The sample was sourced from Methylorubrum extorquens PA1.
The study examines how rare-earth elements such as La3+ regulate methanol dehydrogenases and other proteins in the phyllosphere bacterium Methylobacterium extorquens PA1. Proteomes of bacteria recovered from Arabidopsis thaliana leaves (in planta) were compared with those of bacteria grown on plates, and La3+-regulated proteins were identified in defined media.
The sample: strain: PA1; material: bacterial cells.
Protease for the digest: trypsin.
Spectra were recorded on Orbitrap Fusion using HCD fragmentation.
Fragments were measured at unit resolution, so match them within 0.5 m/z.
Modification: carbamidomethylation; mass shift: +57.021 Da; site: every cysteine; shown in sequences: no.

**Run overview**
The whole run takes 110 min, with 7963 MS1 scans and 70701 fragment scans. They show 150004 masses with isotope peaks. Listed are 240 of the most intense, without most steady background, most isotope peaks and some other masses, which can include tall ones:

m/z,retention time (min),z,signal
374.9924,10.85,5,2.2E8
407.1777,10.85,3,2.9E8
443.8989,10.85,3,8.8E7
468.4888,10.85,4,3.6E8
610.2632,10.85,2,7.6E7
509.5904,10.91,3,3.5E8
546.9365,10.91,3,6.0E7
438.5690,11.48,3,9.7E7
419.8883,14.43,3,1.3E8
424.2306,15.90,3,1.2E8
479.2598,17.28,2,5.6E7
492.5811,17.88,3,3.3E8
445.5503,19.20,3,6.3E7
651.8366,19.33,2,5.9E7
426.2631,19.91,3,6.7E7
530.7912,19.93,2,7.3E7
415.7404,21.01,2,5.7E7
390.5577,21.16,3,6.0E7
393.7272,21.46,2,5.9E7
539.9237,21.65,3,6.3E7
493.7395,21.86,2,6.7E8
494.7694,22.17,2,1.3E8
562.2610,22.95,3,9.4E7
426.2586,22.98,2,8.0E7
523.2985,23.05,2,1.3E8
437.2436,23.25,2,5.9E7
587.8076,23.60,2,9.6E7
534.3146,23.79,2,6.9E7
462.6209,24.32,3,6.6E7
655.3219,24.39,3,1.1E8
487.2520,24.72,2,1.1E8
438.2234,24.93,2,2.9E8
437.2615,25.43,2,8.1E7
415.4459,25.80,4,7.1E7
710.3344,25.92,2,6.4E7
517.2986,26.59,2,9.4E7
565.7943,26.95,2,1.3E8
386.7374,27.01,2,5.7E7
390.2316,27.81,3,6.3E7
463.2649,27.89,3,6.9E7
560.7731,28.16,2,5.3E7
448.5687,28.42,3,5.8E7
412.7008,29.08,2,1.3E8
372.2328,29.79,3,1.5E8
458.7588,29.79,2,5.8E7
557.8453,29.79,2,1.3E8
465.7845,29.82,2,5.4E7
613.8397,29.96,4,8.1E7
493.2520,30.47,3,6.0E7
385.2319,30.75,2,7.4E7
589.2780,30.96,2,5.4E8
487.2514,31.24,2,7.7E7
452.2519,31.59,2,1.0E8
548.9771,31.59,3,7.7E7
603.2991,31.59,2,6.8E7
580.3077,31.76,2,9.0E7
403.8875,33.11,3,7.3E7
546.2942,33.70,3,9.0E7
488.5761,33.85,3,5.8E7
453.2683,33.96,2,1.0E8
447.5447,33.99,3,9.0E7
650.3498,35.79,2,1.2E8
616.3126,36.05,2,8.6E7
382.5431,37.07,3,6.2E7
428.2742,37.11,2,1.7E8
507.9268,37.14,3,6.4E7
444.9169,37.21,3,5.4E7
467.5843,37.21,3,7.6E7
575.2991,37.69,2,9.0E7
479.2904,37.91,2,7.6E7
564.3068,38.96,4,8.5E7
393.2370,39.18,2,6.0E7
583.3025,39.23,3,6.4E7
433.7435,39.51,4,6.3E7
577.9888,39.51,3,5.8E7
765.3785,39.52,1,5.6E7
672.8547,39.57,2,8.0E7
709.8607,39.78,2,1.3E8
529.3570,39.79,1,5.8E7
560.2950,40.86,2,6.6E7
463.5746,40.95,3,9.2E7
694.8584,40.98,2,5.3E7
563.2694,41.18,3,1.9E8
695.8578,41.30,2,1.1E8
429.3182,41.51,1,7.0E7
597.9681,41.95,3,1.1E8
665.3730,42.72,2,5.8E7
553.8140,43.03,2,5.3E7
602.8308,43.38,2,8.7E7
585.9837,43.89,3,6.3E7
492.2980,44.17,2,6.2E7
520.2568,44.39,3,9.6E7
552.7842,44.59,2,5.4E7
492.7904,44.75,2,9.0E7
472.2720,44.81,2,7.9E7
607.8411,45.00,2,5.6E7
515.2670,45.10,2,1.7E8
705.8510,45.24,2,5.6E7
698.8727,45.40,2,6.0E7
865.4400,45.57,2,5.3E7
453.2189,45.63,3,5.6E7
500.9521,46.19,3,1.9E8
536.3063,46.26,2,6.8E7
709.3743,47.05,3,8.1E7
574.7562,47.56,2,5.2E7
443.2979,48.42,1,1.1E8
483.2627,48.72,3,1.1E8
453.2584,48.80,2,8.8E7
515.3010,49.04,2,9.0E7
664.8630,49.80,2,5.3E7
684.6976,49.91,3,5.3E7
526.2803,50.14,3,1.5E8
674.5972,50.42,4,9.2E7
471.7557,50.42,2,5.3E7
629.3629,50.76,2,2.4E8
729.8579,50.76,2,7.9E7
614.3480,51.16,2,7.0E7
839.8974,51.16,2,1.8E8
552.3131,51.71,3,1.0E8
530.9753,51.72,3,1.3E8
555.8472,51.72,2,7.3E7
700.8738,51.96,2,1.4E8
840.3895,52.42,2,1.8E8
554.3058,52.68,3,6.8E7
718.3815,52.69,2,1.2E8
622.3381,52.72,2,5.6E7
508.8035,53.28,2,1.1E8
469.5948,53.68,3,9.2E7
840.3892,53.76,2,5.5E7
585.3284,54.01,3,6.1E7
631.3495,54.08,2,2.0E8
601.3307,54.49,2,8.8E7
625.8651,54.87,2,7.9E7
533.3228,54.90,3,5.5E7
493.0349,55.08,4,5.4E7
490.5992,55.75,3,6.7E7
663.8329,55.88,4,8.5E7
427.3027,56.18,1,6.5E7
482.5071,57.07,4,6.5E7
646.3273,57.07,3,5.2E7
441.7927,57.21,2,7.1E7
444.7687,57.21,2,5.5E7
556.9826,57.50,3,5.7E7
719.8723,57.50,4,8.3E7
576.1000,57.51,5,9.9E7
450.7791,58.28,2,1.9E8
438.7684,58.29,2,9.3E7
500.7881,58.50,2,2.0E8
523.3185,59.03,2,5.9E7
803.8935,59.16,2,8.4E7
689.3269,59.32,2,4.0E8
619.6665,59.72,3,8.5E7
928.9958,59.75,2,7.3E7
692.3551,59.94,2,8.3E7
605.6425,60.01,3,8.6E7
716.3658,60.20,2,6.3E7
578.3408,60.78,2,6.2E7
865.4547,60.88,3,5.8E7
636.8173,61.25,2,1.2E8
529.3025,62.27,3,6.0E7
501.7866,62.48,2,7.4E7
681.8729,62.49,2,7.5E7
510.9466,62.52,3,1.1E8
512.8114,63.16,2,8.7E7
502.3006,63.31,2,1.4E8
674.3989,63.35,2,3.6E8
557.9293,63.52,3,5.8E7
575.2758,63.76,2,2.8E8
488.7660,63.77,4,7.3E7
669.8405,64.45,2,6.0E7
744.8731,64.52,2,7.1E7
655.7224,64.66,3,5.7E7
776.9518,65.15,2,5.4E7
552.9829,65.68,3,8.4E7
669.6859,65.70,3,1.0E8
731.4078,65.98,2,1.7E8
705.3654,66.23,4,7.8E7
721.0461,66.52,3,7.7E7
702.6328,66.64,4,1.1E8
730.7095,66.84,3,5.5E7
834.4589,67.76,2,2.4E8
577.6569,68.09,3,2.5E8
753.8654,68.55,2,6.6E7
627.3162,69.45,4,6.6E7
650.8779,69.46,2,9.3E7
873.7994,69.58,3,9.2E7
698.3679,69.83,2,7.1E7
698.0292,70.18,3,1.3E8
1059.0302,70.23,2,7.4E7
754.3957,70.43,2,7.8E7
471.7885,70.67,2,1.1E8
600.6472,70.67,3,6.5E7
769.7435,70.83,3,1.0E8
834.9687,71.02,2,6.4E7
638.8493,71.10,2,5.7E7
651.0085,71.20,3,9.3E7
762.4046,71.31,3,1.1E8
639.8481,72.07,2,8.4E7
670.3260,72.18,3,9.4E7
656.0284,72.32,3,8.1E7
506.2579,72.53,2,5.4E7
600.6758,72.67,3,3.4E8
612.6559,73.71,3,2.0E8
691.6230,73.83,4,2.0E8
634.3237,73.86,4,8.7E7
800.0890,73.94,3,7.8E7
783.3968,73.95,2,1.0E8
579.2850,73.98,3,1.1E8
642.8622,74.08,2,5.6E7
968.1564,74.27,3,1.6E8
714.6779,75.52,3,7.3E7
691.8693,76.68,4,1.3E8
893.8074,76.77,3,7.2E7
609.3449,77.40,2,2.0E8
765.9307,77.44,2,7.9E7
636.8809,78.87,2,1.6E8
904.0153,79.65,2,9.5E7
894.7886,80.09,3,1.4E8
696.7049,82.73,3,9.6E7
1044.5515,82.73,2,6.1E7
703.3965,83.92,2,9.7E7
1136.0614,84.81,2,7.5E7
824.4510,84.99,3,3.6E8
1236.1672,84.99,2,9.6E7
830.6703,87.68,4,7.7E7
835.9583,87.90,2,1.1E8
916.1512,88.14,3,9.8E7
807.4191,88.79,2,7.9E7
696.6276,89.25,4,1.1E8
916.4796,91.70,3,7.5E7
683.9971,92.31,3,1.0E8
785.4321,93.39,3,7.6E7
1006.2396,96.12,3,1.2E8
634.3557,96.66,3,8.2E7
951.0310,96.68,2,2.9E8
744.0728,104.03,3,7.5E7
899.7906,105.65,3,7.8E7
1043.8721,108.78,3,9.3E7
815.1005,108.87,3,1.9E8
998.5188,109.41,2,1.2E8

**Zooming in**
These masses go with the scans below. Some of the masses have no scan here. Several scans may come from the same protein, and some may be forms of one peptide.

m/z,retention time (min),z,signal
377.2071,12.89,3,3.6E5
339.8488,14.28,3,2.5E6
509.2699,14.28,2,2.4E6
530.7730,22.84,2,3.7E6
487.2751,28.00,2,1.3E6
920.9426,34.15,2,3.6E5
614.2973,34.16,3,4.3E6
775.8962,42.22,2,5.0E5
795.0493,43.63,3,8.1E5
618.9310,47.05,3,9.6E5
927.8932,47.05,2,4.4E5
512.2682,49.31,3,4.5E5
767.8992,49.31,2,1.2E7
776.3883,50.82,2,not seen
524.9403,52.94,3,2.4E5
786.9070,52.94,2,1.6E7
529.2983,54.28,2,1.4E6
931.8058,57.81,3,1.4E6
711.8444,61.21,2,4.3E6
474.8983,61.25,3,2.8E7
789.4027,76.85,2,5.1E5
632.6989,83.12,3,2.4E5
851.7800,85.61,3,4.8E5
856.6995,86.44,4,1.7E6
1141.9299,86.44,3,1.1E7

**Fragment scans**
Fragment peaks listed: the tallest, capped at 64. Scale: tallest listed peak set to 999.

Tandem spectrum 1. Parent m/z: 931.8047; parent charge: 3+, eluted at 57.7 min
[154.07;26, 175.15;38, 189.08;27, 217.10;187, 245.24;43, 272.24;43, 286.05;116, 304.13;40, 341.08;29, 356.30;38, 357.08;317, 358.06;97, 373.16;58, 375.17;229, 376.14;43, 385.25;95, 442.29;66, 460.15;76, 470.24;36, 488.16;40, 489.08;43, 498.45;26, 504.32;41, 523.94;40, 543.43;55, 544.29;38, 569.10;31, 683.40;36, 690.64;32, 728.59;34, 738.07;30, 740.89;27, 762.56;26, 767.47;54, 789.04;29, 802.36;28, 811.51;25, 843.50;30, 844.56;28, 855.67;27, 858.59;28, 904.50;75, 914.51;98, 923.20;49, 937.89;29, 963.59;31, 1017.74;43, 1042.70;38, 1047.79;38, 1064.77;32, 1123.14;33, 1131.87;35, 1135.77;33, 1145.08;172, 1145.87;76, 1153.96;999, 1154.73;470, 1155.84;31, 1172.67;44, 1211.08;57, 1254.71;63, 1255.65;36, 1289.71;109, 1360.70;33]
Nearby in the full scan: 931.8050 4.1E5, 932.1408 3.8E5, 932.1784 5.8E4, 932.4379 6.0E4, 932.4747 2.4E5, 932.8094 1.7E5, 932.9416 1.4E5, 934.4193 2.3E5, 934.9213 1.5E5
Best candidate: SESAIPAAERIEPVTAEQADNAGTPLR, 99%
From: Acetaldehyde dehydrogenase (BK022_09705, A0A1S1P837, Methylorubrum extorquens)
Peak identities:
m/z 175.15: y1
m/z 189.08: a2
m/z 217.10: b2
m/z 272.24: y5^2
m/z 286.05: b3-H2O
m/z 304.13: b3
m/z 357.08: b4-H2O
m/z 358.06: b4-H2O 13C
m/z 375.17: b4
m/z 376.14: b4 13C
m/z 385.25: y3
m/z 470.24: b5-H2O
m/z 488.16: b5
m/z 543.43: y5
m/z 843.50: y8
m/z 914.51: y9
m/z 1042.70: y10
m/z 1145.08: y22-NH3^2 or y22-H2O^2
m/z 1153.96: y22^2
m/z 1254.71: b12
m/z 1255.65: b12 13C

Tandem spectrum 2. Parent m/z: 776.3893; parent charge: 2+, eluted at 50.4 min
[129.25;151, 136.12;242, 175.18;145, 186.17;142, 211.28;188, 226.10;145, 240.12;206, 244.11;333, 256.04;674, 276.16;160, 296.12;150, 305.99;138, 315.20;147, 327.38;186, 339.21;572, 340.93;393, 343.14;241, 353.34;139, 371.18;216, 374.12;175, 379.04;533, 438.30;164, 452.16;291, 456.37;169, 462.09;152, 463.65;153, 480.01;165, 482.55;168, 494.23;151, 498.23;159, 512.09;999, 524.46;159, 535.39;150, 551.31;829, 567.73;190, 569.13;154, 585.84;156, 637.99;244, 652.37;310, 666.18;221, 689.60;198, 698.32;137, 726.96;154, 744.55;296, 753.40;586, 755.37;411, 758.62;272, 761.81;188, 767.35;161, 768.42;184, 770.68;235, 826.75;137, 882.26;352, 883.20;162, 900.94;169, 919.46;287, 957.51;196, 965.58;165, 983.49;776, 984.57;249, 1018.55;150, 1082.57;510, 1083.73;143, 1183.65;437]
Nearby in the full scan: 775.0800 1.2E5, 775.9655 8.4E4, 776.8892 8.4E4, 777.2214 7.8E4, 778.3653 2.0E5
Best candidate: VGVITVTETTGN[Deamidated]GM[Oxidation]R, 98%
From: ATP synthase epsilon chain (atpC, A0A1S1P610, Methylorubrum extorquens)
Peak identities:
m/z 129.25: a2
m/z 175.18: y1
m/z 256.04: b3
m/z 494.23: y4
m/z 551.31: y5
m/z 652.37: y6
m/z 726.96: y14^2
m/z 753.40: y7
m/z 767.35: precursor-H2O^2
m/z 882.26: y8
m/z 883.20: y8 13C
m/z 983.49: y9
m/z 984.57: y9 13C
m/z 1082.57: y10
m/z 1083.73: y10 13C
m/z 1183.65: y11

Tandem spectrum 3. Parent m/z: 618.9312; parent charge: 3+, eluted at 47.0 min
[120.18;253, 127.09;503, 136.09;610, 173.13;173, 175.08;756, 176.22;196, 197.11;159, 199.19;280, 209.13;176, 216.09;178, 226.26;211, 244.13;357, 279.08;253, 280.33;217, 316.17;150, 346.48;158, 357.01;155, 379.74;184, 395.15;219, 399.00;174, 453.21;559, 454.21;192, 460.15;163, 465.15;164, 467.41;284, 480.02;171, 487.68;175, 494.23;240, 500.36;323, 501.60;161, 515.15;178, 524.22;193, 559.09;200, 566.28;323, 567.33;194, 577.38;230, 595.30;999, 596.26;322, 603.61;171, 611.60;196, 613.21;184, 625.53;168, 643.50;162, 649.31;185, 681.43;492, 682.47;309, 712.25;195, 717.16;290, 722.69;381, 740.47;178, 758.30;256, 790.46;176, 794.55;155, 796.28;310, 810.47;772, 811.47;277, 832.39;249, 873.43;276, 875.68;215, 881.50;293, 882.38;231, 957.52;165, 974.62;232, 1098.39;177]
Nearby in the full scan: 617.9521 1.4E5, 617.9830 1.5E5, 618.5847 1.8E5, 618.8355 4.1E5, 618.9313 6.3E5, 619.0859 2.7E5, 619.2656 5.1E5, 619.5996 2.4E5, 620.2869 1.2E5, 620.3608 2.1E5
Best candidate: HAADEAYDTAEDIYDR, 99%
From: CsbD family protein (KEC54_14145, A0A1P8QU50, Methylorubrum extorquens)
Peak identities:
m/z 136.09: immonium Y
m/z 175.08: y1
m/z 209.13: b2
m/z 379.74: b7^2
m/z 395.15: b4
m/z 453.21: y3
m/z 454.21: y3 13C
m/z 487.68: b9^2
m/z 524.22: b5
m/z 566.28: y4
m/z 577.38: b6-H2O
m/z 595.30: b6
m/z 596.26: b6 13C
m/z 613.21: precursor-H2O^3
m/z 681.43: y5
m/z 758.30: b7
m/z 810.47: y6
m/z 811.47: y6 13C
m/z 873.43: b8
m/z 881.50: y7
m/z 974.62: b9

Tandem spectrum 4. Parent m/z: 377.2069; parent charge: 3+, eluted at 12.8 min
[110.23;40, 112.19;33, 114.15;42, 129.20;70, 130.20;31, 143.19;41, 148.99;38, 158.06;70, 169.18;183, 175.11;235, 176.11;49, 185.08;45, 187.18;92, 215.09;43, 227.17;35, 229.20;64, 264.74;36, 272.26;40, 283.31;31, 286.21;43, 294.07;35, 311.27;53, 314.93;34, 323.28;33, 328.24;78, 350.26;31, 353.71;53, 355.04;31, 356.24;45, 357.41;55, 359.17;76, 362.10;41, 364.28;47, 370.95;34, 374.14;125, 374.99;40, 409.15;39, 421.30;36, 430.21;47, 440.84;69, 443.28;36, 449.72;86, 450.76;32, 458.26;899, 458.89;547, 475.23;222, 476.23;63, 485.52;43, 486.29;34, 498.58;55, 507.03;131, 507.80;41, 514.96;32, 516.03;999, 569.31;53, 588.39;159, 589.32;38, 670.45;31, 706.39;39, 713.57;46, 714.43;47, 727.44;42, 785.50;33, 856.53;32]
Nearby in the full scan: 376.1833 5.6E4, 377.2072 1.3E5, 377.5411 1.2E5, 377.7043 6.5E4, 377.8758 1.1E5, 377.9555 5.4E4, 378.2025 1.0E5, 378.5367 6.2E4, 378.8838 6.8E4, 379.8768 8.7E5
Best candidate: VDGNRITGAAR, 99%
From: CsbD family protein (KEC54_14145, A0A1P8QU50, Methylorubrum extorquens)
Peak identities:
m/z 175.11: y1
m/z 187.18: a2
m/z 215.09: b2
m/z 374.14: y4
m/z 374.99: y4 13C
m/z 449.72: y9-NH3^2 or y9-H2O^2
m/z 458.26: y9^2
m/z 475.23: y5
m/z 476.23: y5 13C
m/z 507.03: y10-H2O^2
m/z 516.03: y10^2
m/z 588.39: y6
m/z 589.32: y6 13C

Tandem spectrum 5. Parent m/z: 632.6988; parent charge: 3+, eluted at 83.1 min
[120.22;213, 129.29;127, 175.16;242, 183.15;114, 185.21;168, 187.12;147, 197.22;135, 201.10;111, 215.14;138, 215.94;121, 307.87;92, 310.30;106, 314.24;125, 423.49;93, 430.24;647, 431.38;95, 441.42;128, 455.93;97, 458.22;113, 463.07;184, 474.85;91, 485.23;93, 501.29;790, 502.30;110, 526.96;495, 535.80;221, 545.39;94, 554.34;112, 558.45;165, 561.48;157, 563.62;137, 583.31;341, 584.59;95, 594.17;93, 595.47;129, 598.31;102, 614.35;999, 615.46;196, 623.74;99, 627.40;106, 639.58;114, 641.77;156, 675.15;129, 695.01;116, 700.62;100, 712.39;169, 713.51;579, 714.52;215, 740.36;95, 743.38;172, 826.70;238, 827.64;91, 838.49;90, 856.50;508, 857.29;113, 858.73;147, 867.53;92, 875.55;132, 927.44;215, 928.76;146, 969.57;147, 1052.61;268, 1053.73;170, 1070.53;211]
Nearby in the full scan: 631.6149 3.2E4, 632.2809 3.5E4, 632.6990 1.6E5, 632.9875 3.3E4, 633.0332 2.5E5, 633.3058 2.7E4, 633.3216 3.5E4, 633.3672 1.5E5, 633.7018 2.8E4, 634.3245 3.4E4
Best candidate: KAVDEAEILTIVLAPSAR, 99%
From: Ribosomal-protein-alanine N-acetyltransferase (rimI, A0A1S1P5Y5, Methylorubrum extorquens)
Peak identities:
m/z 175.16: y1
m/z 183.15: b2-NH3
m/z 307.87: b6^2 or y6^2
m/z 430.24: y4
m/z 431.38: y4 13C
m/z 485.23: b9^2
m/z 501.29: y5
m/z 502.30: y5 13C
m/z 526.96: b10-H2O^2
m/z 535.80: b10^2
m/z 583.31: b11-H2O^2
m/z 614.35: y6 or b6
m/z 641.77: y12^2 or b12^2
m/z 713.51: y7
m/z 714.52: y7 13C
m/z 743.38: b7
m/z 838.49: b8-H2O
m/z 856.50: b8
m/z 969.57: b9
m/z 1052.61: b10-H2O
m/z 1053.73: b10-H2O 13C
m/z 1070.53: b10

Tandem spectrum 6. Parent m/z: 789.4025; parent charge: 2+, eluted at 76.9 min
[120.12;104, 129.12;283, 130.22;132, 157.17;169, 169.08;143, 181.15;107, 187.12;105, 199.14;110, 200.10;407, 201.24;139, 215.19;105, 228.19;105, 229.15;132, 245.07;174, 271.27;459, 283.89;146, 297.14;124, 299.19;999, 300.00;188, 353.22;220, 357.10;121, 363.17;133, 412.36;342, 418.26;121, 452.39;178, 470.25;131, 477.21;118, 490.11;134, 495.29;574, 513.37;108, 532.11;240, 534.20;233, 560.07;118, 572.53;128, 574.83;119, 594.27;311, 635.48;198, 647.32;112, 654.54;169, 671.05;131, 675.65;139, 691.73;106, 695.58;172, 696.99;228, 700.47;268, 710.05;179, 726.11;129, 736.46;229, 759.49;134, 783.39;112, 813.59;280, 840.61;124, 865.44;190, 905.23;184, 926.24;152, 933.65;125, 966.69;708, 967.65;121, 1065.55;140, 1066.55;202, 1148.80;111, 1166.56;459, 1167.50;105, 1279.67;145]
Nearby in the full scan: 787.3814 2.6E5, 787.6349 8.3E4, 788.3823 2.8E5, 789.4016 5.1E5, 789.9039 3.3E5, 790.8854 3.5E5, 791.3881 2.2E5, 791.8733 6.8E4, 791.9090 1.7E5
Best candidate: [Carbamyl]-VGVITVTETTGNGMR, 90%
From: ATP synthase epsilon chain (atpC, A0A1S1P610, Methylorubrum extorquens)
Peak identities:
m/z 157.17: y1-H2O
m/z 200.10: b2
m/z 271.27: a3
m/z 299.19: b3
m/z 363.17: y3
m/z 412.36: b4
m/z 477.21: y4
m/z 495.29: b5-H2O
m/z 513.37: b5
m/z 534.20: y5
m/z 594.27: b6-H2O
m/z 635.48: y6
m/z 695.58: b7-H2O
m/z 736.46: y7
m/z 865.44: y8
m/z 966.69: y9
m/z 967.65: y9 13C
m/z 1065.55: y10
m/z 1166.56: y11
m/z 1167.50: y11 13C
m/z 1279.67: y12

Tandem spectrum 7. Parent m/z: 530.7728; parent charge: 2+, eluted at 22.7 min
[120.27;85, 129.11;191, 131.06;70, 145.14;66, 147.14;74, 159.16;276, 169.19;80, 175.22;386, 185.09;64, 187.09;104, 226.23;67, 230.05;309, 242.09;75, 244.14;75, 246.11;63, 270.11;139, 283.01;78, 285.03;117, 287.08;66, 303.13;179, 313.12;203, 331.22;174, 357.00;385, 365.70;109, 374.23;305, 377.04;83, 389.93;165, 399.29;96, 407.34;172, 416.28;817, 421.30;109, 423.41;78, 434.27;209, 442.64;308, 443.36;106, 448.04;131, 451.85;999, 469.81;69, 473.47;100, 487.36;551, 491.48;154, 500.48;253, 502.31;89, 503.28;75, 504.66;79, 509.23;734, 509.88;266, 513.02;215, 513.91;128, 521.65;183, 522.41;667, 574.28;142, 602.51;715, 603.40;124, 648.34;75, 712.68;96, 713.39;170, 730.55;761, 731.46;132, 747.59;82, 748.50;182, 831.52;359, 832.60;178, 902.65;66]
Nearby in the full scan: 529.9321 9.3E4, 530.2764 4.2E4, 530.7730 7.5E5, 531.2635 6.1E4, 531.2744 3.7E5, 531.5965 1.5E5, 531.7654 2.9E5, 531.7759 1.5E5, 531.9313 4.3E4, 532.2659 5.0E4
Best candidate: [Carbamyl]-DATQDLAKR, 90%
From: ATP synthase epsilon chain (atpC, A0A1S1P610, Methylorubrum extorquens)
Peak identities:
m/z 131.06: a1
m/z 159.16: b1
m/z 175.22: y1
m/z 230.05: b2
m/z 244.14: y4^2
m/z 303.13: a3 or y2
m/z 313.12: b3-H2O
m/z 331.22: b3
m/z 365.70: y6^2
m/z 374.23: y3
m/z 416.28: y7^2
m/z 451.85: y8^2
m/z 487.36: y4
m/z 521.65: precursor-H2O^2
m/z 574.28: b5
m/z 602.51: y5
m/z 603.40: y5 13C
m/z 713.39: y6-NH3
m/z 730.55: y6
m/z 731.46: y6 13C
m/z 831.52: y7
m/z 832.60: y7 13C
m/z 902.65: y8

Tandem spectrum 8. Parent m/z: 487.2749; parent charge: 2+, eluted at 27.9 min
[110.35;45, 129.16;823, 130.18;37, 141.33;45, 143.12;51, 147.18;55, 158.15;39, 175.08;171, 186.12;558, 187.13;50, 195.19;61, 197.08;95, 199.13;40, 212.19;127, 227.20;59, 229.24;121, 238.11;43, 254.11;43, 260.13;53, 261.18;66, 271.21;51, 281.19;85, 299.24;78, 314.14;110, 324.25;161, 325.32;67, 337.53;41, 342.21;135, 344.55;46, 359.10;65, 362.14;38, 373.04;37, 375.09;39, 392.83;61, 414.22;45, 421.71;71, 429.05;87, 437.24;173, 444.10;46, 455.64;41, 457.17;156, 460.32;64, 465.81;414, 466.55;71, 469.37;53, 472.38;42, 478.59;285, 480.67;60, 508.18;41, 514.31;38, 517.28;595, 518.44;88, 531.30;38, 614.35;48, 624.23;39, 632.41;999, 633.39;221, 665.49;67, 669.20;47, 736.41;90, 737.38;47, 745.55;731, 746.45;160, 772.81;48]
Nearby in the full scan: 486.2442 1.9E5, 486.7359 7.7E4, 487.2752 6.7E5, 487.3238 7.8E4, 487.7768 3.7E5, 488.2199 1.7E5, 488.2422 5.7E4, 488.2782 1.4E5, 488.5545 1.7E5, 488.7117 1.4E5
Best candidate: RNASVALDK, 25%; alternatively something else, 75%
From: Methyl-accepting chemotaxis protein (KEC54_02830, A0AAX3WQD8, Methylorubrum extorquens), if the peptide is right
Peak identities:
m/z 129.16: a1
m/z 147.18: y1
m/z 254.11: b2-NH3
m/z 271.21: b2
m/z 314.14: a3
m/z 324.25: b3-H2O
m/z 342.21: b3
m/z 375.09: y3
m/z 429.05: b4
m/z 478.59: precursor-H2O^2
m/z 614.35: y6-H2O
m/z 632.41: y6
m/z 633.39: y6 13C

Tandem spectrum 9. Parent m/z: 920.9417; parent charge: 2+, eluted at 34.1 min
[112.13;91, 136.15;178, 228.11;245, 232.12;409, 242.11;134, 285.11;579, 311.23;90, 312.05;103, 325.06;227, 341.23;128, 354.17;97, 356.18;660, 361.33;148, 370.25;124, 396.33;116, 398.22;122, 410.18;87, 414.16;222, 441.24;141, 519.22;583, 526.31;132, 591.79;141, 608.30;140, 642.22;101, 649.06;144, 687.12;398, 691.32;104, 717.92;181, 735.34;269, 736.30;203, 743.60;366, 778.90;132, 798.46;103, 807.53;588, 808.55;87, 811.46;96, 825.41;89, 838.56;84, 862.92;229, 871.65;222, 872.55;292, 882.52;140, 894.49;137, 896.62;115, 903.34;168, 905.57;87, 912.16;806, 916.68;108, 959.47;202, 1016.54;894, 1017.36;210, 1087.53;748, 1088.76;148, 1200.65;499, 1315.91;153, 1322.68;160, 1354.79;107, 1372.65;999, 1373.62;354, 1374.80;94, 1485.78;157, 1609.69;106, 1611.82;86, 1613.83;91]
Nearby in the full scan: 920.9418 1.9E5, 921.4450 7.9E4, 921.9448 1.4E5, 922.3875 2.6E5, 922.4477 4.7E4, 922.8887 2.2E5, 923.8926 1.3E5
Best candidate: VQGAIGDLAGSHTDSAEGR, 99%
From: CsbD family protein (KEC54_14145, A0A1P8QU50, Methylorubrum extorquens)
Peak identities:
m/z 228.11: b2
m/z 232.12: y2
m/z 285.11: b3
m/z 356.18: b4
m/z 361.33: y3
m/z 414.16: y4-H2O
m/z 441.24: a5
m/z 519.22: y5
m/z 526.31: b6
m/z 687.12: y14^2
m/z 735.34: y7
m/z 743.60: y15^2
m/z 778.90: y16^2
m/z 807.53: y17^2
m/z 825.41: b9
m/z 871.65: y18^2
m/z 872.55: y8
m/z 882.52: b10
m/z 912.16: precursor-H2O^2
m/z 959.47: y9
m/z 1016.54: y10
m/z 1017.36: y10 13C
m/z 1087.53: y11
m/z 1200.65: y12
m/z 1322.68: b14
m/z 1372.65: y14
m/z 1373.62: y14 13C
m/z 1485.78: y15
m/z 1609.69: b17
m/z 1613.83: y17

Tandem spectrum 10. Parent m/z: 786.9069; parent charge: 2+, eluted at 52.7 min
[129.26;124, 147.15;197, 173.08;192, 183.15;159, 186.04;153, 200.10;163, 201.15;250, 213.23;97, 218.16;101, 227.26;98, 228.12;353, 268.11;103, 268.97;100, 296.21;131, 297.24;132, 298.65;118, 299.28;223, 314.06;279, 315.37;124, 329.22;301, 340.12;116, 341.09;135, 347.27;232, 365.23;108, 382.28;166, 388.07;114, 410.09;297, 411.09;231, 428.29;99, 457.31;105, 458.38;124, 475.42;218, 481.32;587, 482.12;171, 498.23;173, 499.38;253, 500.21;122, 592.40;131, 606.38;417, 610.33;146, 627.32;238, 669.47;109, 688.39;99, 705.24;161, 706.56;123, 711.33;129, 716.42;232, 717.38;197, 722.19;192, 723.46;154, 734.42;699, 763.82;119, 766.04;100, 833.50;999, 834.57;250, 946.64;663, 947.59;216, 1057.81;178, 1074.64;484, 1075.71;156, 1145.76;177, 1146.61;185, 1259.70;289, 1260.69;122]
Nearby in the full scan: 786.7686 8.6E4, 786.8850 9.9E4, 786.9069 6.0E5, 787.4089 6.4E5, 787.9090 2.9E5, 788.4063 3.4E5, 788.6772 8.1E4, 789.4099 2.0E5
Best candidate: EALNAQIVQMQEAK, 99%
From: ATP synthase epsilon chain (atpC, A0A1S1P610, Methylorubrum extorquens)
Peak identities:
m/z 129.26: y1-H2O
m/z 147.15: y1
m/z 173.08: a2
m/z 183.15: b2-H2O
m/z 201.15: b2
m/z 218.16: y2
m/z 296.21: b3-H2O
m/z 329.22: y3-H2O
m/z 347.27: y3
m/z 428.29: b4
m/z 457.31: y4-H2O
m/z 475.42: y4
m/z 481.32: b5-H2O
m/z 482.12: b5-H2O 13C
m/z 499.38: b5
m/z 606.38: y5
m/z 610.33: b6-NH3
m/z 627.32: b6
m/z 716.42: y6-H2O
m/z 723.46: b7-NH3
m/z 734.42: y6
m/z 833.50: y7
m/z 834.57: y7 13C
m/z 946.64: y8
m/z 947.59: y8 13C
m/z 1074.64: y9
m/z 1075.71: y9 13C
m/z 1145.76: y10
m/z 1259.70: y11
m/z 1260.69: y11 13C

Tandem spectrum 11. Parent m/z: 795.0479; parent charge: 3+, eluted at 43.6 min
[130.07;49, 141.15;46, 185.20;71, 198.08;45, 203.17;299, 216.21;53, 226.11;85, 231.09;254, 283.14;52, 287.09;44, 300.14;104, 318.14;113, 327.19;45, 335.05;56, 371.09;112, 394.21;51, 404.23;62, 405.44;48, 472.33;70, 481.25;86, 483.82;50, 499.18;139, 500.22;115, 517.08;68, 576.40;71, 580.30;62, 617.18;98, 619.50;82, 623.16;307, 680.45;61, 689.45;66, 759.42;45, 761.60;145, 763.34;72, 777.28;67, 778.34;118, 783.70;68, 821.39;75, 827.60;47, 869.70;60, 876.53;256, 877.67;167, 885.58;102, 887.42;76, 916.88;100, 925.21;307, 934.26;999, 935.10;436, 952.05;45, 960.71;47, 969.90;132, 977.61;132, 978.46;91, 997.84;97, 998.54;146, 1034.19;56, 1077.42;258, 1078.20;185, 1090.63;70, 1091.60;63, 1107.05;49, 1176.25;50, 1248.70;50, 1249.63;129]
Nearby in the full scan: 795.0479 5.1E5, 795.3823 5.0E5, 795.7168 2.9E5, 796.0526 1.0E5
Best candidate: TESAGAPQTYESAITN[Deamidated]GKGDSIGK, 98%
From: Superoxide dismutase [Cu-Zn] (KEC54_24115, A0AAX3WN25, Methylorubrum extorquens)
Peak identities:
m/z 130.07: y1-NH3
m/z 203.17: a2
m/z 231.09: b2
m/z 300.14: b3-H2O or y3-NH3
m/z 318.14: b3
m/z 371.09: b4-H2O
m/z 404.23: y4
m/z 499.18: b6-H2O
m/z 576.40: y6
m/z 623.16: y18^3
m/z 680.45: y14-H2O^2
m/z 761.60: y8 or y23^3
m/z 821.39: y16^2
m/z 876.53: y9
m/z 877.67: y9 13C
m/z 885.58: y17^2
m/z 925.21: y18-H2O^2
m/z 934.26: y18^2
m/z 969.90: y19^2
m/z 977.61: y10
m/z 978.46: y10 13C
m/z 997.84: y20^2
m/z 1077.42: y22^2
m/z 1248.70: y13

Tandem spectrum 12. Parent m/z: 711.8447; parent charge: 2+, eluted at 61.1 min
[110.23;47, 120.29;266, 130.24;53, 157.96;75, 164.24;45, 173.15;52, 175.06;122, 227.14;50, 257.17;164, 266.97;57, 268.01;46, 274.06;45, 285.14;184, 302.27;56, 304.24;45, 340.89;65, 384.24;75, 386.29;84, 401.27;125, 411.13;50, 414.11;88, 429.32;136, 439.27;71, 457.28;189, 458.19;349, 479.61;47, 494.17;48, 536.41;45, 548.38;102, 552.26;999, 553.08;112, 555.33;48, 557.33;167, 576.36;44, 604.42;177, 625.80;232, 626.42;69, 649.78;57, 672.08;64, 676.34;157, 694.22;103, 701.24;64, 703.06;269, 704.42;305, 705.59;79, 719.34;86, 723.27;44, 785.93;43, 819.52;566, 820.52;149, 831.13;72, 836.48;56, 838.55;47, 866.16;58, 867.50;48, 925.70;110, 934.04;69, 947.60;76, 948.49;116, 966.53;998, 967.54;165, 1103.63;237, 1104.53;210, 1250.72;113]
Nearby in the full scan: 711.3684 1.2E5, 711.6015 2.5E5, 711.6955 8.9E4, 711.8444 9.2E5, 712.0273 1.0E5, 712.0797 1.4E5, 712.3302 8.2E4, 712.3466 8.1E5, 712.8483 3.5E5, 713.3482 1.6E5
Best candidate: ATFHFDFVGPER, 99%
From: ATP synthase epsilon chain (atpC, A0A1S1P610, Methylorubrum extorquens)
Peak identities:
m/z 110.23: immonium H
m/z 120.29: immonium F
m/z 173.15: b2
m/z 175.06: y1
m/z 302.27: b3-H2O
m/z 304.24: y2
m/z 384.24: y3-NH3
m/z 401.27: y3
m/z 429.32: a4
m/z 439.27: b4-H2O
m/z 457.28: b4
m/z 458.19: y4
m/z 552.26: y9^2
m/z 557.33: y5
m/z 576.36: a5
m/z 604.42: b5
m/z 625.80: y10^2
m/z 676.34: y11^2
m/z 703.06: precursor-H2O^2
m/z 704.42: y6
m/z 705.59: y6 13C
m/z 719.34: b6
m/z 819.52: y7
m/z 820.52: y7 13C
m/z 947.60: b8-H2O
m/z 948.49: y8-H2O
m/z 966.53: y8
m/z 967.54: y8 13C
m/z 1103.63: y9
m/z 1104.53: y9 13C
m/z 1250.72: y10

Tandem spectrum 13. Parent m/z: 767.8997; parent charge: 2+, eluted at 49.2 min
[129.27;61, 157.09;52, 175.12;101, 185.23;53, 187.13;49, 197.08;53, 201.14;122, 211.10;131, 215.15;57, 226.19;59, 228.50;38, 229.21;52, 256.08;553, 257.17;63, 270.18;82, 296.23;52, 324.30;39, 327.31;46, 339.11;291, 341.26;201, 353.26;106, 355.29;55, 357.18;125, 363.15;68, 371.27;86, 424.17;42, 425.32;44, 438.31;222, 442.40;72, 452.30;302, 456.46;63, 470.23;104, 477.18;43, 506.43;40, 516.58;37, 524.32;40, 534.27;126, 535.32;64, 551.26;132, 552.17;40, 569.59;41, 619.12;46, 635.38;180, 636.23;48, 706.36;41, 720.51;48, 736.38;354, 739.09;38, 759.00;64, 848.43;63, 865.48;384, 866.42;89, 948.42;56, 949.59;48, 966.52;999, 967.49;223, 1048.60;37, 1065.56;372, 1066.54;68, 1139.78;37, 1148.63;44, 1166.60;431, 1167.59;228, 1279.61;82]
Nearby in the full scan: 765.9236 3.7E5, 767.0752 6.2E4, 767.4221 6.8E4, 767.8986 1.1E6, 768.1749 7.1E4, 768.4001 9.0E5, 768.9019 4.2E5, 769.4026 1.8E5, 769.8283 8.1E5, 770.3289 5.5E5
Compared with scan 6, this peptide measures about 43.01 Da lighter. The peaks in common include that scan's y5, y6, y7, y8, y9, y10, y11 and y12. Moved by the same mass: that scan's b3 to 256.08, b5 to 470.23.
Best candidate: VGVITVTETTGNGMR, 99%
From: ATP synthase epsilon chain (atpC, A0A1S1P610, Methylorubrum extorquens)
Peak identities:
m/z 129.27: a2
m/z 175.12: y1
m/z 256.08: b3
m/z 341.26: a4
m/z 363.15: y3
m/z 442.40: a5
m/z 452.30: b5-H2O
m/z 470.23: b5
m/z 477.18: y4
m/z 534.27: y5
m/z 551.26: b6-H2O
m/z 552.17: b6-H2O 13C
m/z 569.59: b6
m/z 635.38: y6
m/z 636.23: y6 13C
m/z 736.38: y7
m/z 759.00: precursor-H2O^2
m/z 848.43: y8-NH3
m/z 865.48: y8
m/z 866.42: y8 13C
m/z 948.42: y9-H2O
m/z 966.52: y9
m/z 967.49: y9 13C
m/z 1048.60: y10-NH3
m/z 1065.56: y10
m/z 1066.54: y10 13C
m/z 1148.63: y11-H2O
m/z 1166.60: y11
m/z 1167.59: y11 13C
m/z 1279.61: y12

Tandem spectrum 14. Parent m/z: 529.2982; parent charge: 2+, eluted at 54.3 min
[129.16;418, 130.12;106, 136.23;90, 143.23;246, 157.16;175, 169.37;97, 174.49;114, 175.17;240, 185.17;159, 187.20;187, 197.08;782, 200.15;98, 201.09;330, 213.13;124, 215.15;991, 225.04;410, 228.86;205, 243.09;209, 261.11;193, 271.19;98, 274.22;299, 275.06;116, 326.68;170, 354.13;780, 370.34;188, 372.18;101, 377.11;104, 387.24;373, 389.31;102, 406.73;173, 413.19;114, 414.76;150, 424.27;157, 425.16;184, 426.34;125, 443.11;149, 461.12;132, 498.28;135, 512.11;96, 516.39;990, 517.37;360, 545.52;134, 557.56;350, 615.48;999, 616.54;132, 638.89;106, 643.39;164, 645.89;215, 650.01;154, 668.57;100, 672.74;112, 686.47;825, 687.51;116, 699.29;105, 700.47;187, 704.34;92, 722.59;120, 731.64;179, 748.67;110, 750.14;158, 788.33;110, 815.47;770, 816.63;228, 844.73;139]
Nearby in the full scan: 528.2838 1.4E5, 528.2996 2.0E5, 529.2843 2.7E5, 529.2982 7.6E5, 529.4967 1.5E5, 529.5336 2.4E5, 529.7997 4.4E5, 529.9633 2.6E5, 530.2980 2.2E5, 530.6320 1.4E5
Best candidate: EIEAVELVR, 99%
From: ATP synthase epsilon chain (atpC, A0A1S1P610, Methylorubrum extorquens)
Peak identities:
m/z 157.16: y1-H2O
m/z 175.17: y1
m/z 215.15: a2
m/z 243.09: b2
m/z 274.22: y2
m/z 354.13: b3-H2O
m/z 372.18: b3
m/z 387.24: y3
m/z 425.16: b4-H2O
m/z 516.39: y4
m/z 517.37: y4 13C
m/z 615.48: y5
m/z 616.54: y5 13C
m/z 686.47: y6
m/z 687.51: y6 13C
m/z 815.47: y7
m/z 816.63: y7 13C

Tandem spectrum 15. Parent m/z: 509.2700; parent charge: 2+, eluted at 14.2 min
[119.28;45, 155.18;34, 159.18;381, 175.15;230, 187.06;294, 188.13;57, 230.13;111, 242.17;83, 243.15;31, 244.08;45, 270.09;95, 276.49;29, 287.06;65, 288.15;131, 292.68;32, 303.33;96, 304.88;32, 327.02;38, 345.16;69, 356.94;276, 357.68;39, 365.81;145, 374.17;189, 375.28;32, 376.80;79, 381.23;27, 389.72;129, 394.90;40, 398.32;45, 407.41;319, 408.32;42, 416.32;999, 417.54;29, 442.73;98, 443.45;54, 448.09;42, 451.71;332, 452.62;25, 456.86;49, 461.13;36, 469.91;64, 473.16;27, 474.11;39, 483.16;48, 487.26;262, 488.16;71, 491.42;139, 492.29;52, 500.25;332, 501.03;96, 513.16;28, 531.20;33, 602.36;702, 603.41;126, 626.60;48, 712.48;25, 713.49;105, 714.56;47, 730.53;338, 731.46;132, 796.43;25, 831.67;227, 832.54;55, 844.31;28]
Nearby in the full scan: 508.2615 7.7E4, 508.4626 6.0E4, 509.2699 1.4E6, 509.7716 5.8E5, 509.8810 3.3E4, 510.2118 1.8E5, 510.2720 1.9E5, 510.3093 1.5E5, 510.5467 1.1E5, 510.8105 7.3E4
Relative to scan 7, the neutral mass is about 43.01 Da lighter. The peaks in common include that scan's y1, y3, y4, y5, y6, y6^2, y7 and y8^2. Moved by the same mass: scan 7's b2 to 187.06, b3 to 288.15, b5 to 531.20.
Best candidate: DATQDLAKR, 99%
From: ATP synthase epsilon chain (atpC, A0A1S1P610, Methylorubrum extorquens)
Peak identities:
m/z 159.18: a2
m/z 175.15: y1
m/z 187.06: b2
m/z 270.09: b3-H2O
m/z 288.15: b3
m/z 303.33: y2
m/z 356.94: y6-H2O^2
m/z 365.81: y6^2
m/z 374.17: y3
m/z 375.28: y3 13C
m/z 398.32: b4-H2O
m/z 407.41: y7-H2O^2
m/z 416.32: b4 or y7^2
m/z 451.71: y8^2
m/z 487.26: y4
m/z 488.16: y4 13C
m/z 500.25: precursor-H2O^2
m/z 513.16: b5-H2O
m/z 531.20: b5
m/z 602.36: y5
m/z 603.41: y5 13C
m/z 712.48: y6-H2O
m/z 713.49: y6-NH3
m/z 714.56: y6-NH3 13C
m/z 730.53: y6
m/z 731.46: y6 13C
m/z 831.67: y7
m/z 832.54: y7 13C

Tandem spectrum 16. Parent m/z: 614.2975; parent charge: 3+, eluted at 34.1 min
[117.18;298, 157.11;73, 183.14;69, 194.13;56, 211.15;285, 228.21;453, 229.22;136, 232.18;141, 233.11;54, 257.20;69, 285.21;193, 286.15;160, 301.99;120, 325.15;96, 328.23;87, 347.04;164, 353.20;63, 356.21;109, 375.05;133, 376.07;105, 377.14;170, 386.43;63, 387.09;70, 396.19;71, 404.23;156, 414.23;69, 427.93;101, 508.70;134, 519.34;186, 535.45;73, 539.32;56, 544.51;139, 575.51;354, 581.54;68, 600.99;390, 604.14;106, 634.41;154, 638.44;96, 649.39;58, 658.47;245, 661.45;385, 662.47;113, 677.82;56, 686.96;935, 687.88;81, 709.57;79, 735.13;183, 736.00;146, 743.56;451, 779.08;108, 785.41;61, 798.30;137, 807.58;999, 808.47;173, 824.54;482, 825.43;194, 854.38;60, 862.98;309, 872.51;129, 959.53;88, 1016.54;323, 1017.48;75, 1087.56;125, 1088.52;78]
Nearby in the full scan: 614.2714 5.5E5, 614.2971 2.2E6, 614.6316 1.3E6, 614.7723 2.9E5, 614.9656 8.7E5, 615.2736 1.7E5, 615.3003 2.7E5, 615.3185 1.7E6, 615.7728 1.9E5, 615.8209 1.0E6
Same neutral mass as scan 9, in a different charge state and at about the same time. Recurring here: scan 9's y8, y9, y10, y11, y14^2, y15^2, y16^2 and y17^2.
Best candidate: VQGAIGDLAGSHTDSAEGR, 99%
From: CsbD family protein (KEC54_14145, A0A1P8QU50, Methylorubrum extorquens)
Peak identities:
m/z 157.11: y1-H2O
m/z 211.15: b2-NH3
m/z 228.21: b2
m/z 232.18: y2
m/z 257.20: a3
m/z 285.21: b3
m/z 328.23: a4
m/z 356.21: b4
m/z 404.23: b9-H2O^2
m/z 414.23: y4-H2O
m/z 508.70: y10^2
m/z 519.34: y5
m/z 535.45: y11-H2O^2
m/z 544.51: y11^2
m/z 581.54: y18^3
m/z 600.99: y12^2
m/z 634.41: y6
m/z 649.39: y13-H2O^2
m/z 658.47: y13^2
m/z 677.82: y14-H2O^2
m/z 686.96: y14^2
m/z 743.56: y15^2
m/z 779.08: y16^2
m/z 807.58: y17^2
m/z 854.38: y8-H2O
m/z 872.51: y8
m/z 959.53: y9
m/z 1016.54: y10
m/z 1017.48: y10 13C
m/z 1087.56: y11
m/z 1088.52: y11 13C

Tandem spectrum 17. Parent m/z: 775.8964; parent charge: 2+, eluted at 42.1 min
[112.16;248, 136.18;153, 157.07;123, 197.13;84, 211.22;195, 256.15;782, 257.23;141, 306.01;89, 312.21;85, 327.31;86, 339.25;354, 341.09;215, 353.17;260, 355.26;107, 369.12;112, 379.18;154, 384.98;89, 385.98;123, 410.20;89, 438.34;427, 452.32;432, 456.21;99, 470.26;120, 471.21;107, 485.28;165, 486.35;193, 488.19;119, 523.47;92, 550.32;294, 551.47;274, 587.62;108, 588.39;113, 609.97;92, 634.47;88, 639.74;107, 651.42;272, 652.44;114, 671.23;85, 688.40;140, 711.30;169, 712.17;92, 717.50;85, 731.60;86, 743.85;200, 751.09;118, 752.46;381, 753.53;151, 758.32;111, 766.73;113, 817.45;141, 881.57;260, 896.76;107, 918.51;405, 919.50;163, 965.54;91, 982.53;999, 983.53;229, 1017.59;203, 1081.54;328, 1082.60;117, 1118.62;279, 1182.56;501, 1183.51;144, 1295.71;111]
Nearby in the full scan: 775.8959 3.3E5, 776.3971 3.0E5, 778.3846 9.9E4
Relative to scan 13, the neutral mass is about 15.99 Da heavier. Shared peaks include scan 13's b3 and b5. Moved by the same mass: scan 13's y3 to 379.18, y5 to 550.32, y6 to 651.42, y7 to 752.46, y8 to 881.57.
Best candidate: VGVITVTETTGNGM[Oxidation]R, 99%
From: ATP synthase epsilon chain (atpC, A0A1S1P610, Methylorubrum extorquens)
Peak identities:
m/z 256.15: b3
m/z 379.18: y3
m/z 452.32: b5-H2O
m/z 470.26: b5
m/z 550.32: y5
m/z 651.42: y6
m/z 652.44: y6 13C
m/z 752.46: y7
m/z 753.53: y7 13C
m/z 881.57: y8
m/z 982.53: y9
m/z 983.53: y9 13C
m/z 1081.54: y10
m/z 1082.60: y10 13C
m/z 1182.56: y11
m/z 1183.51: y11 13C
m/z 1295.71: y12

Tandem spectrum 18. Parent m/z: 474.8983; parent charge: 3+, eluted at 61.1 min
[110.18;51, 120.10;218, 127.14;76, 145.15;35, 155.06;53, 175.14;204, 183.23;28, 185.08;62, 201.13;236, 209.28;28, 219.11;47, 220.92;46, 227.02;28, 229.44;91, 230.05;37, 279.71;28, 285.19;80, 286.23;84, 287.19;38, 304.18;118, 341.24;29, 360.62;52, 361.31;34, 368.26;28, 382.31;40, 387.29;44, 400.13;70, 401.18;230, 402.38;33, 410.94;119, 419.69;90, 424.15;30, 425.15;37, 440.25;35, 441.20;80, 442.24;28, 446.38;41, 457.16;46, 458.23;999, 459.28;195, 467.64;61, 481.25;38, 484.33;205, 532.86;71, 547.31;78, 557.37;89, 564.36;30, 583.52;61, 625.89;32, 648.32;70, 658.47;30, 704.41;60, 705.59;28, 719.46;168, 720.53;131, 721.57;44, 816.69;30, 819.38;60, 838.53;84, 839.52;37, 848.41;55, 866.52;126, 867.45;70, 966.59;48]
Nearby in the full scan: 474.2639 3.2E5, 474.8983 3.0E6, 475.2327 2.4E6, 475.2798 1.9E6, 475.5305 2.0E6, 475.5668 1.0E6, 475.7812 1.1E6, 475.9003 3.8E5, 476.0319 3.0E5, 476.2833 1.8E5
The same neutral mass as scan 12, in a different charge state and at about the same time. The peaks in common include scan 12's y2, y3, y4, y5, y6, y7, y8 and y10^2.
Best candidate: ATFHFDFVGPER, 99%
From: ATP synthase epsilon chain (atpC, A0A1S1P610, Methylorubrum extorquens)
Peak identities:
m/z 110.18: immonium H
m/z 120.10: immonium F
m/z 145.15: a2
m/z 155.06: b2-H2O
m/z 175.14: y1
m/z 201.13: y3^2
m/z 229.44: b4^2 or y4^2
m/z 286.23: y2-H2O
m/z 304.18: y2
m/z 401.18: y3
m/z 457.16: b4
m/z 458.23: y4
m/z 459.28: y4 13C
m/z 557.37: y5
m/z 625.89: y10^2
m/z 704.41: y6
m/z 705.59: y6 13C
m/z 719.46: b6
m/z 819.38: y7
m/z 866.52: b7
m/z 867.45: b7 13C
m/z 966.59: y8

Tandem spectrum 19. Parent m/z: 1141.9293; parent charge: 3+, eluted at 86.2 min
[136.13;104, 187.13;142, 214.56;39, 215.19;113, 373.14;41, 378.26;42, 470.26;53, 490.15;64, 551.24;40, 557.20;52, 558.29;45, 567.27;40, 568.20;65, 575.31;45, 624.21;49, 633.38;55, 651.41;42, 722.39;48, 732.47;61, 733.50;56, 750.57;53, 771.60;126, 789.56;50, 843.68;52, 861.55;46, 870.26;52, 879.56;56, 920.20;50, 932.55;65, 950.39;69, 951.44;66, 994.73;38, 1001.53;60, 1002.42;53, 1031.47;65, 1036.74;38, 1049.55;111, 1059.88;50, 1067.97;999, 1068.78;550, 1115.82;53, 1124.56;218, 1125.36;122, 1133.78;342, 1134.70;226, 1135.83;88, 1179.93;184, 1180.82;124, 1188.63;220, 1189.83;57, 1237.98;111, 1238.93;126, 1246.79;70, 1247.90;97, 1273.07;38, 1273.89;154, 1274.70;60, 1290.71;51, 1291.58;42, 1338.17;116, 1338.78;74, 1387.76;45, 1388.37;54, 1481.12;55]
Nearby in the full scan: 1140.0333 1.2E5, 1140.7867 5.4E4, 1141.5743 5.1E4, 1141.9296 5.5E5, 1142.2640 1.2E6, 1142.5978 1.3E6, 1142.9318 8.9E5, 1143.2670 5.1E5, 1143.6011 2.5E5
Best candidate: TLYSGEVEAVQLPGSEGEMTVLPGHAPVLTTLK, 99%
From: ATP synthase epsilon chain (atpC, A0A1S1P610, Methylorubrum extorquens)
Peak identities:
m/z 136.13: immonium Y
m/z 187.13: a2
m/z 215.19: b2
m/z 378.26: b3
m/z 575.31: y5
m/z 633.38: b6-H2O
m/z 651.41: b6
m/z 722.39: a7
m/z 732.47: b7-H2O
m/z 771.60: y7
m/z 789.56: y15^2
m/z 879.56: b8
m/z 932.55: b9-H2O
m/z 950.39: b9
m/z 1036.74: y10
m/z 1049.55: b10
m/z 1067.97: y21^2
m/z 1124.56: y22^2
m/z 1133.78: y11
m/z 1134.70: y11 13C
m/z 1188.63: y23^2
m/z 1237.98: y24^2
m/z 1246.79: y12
m/z 1290.71: b12
m/z 1338.17: y26^2
m/z 1387.76: b13

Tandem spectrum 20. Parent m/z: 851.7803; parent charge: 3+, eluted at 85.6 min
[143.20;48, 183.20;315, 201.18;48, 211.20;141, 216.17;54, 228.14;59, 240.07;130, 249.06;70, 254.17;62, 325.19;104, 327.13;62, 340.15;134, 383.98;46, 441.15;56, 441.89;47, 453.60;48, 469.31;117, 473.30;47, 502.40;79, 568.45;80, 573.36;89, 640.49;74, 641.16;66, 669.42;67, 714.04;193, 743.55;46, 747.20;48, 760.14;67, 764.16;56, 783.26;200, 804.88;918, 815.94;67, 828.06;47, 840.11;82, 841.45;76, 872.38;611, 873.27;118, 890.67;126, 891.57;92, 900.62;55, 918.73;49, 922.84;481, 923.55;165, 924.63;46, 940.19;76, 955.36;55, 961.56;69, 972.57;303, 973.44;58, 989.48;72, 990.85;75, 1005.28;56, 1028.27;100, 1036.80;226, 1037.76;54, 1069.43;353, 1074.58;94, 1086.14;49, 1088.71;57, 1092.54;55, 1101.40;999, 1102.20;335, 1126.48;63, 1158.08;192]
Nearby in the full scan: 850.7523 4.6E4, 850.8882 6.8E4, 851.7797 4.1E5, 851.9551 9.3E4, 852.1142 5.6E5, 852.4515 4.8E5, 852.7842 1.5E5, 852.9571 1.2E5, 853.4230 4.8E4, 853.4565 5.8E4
Best candidate: AAPIEEVTPGM[Oxidation]IDREIEAVELVR, 85%; alternatively something else, 15%
From: ATP synthase epsilon chain (atpC, A0A1S1P610, Methylorubrum extorquens)
Peak identities:
m/z 143.20: b2
m/z 240.07: b3
m/z 325.19: a4
m/z 669.42: y6-NH3
m/z 872.38: y15^2
m/z 922.84: y16^2
m/z 1036.80: y18^2
m/z 1101.40: y19^2
m/z 1158.08: y20^2

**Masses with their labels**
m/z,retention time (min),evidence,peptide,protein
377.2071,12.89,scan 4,VDGNRITGAAR,CsbD family protein (A0A1P8QU50)
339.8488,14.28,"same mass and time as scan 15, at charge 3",DATQDLAKR,atpC
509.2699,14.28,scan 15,DATQDLAKR,atpC
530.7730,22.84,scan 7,[Carbamyl]-DATQDLAKR,atpC
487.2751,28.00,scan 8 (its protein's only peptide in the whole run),RNASVALDK (only a guess),"Methyl-accepting chemotaxis protein (A0AAX3WQD8), if the peptide is right (rests on one peptide)"
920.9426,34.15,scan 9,VQGAIGDLAGSHTDSAEGR,CsbD family protein (A0A1P8QU50)
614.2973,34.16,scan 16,VQGAIGDLAGSHTDSAEGR,CsbD family protein (A0A1P8QU50)
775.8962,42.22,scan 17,VGVITVTETTGNGM[Oxidation]R,atpC
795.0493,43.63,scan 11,TESAGAPQTYESAITN[Deamidated]GKGDSIGK,Superoxide dismutase [Cu-Zn] (A0AAX3WN25)
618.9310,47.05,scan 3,HAADEAYDTAEDIYDR,CsbD family protein (A0A1P8QU50)
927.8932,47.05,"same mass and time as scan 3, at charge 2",HAADEAYDTAEDIYDR,CsbD family protein (A0A1P8QU50)
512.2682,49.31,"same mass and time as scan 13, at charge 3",VGVITVTETTGNGMR,atpC
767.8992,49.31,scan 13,VGVITVTETTGNGMR,atpC
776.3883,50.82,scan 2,VGVITVTETTGN[Deamidated]GM[Oxidation]R,atpC
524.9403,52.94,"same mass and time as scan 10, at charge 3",EALNAQIVQMQEAK,atpC
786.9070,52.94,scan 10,EALNAQIVQMQEAK,atpC
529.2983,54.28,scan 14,EIEAVELVR,atpC
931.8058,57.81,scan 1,SESAIPAAERIEPVTAEQADNAGTPLR,Acetaldehyde dehydrogenase (A0A1S1P837)
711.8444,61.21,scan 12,ATFHFDFVGPER,atpC
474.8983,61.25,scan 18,ATFHFDFVGPER,atpC
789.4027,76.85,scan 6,[Carbamyl]-VGVITVTETTGNGMR,atpC
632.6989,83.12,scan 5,KAVDEAEILTIVLAPSAR,rimI
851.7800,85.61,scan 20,AAPIEEVTPGM[Oxidation]IDREIEAVELVR,atpC
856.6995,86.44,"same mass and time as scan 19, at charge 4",TLYSGEVEAVQLPGSEGEMTVLPGHAPVLTTLK,atpC
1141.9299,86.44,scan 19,TLYSGEVEAVQLPGSEGEMTVLPGHAPVLTTLK,atpC

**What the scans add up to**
- Scans 2, 6, 7, 10, 12, 13, 14, 15, 17, 18, 19 and 20: 7 peptides of ATP synthase epsilon chain (atpC, A0A1S1P610, Methylorubrum extorquens). These scans cover residues 2-61 and 83-128 of its 133 residues.
- Scans 3, 4, 9 and 16: 3 peptides of CsbD family protein (KEC54_14145, A0A1P8QU50, Methylorubrum extorquens). These scans cover residues 2-12, 18-36 and 57-72 of its 110 residues.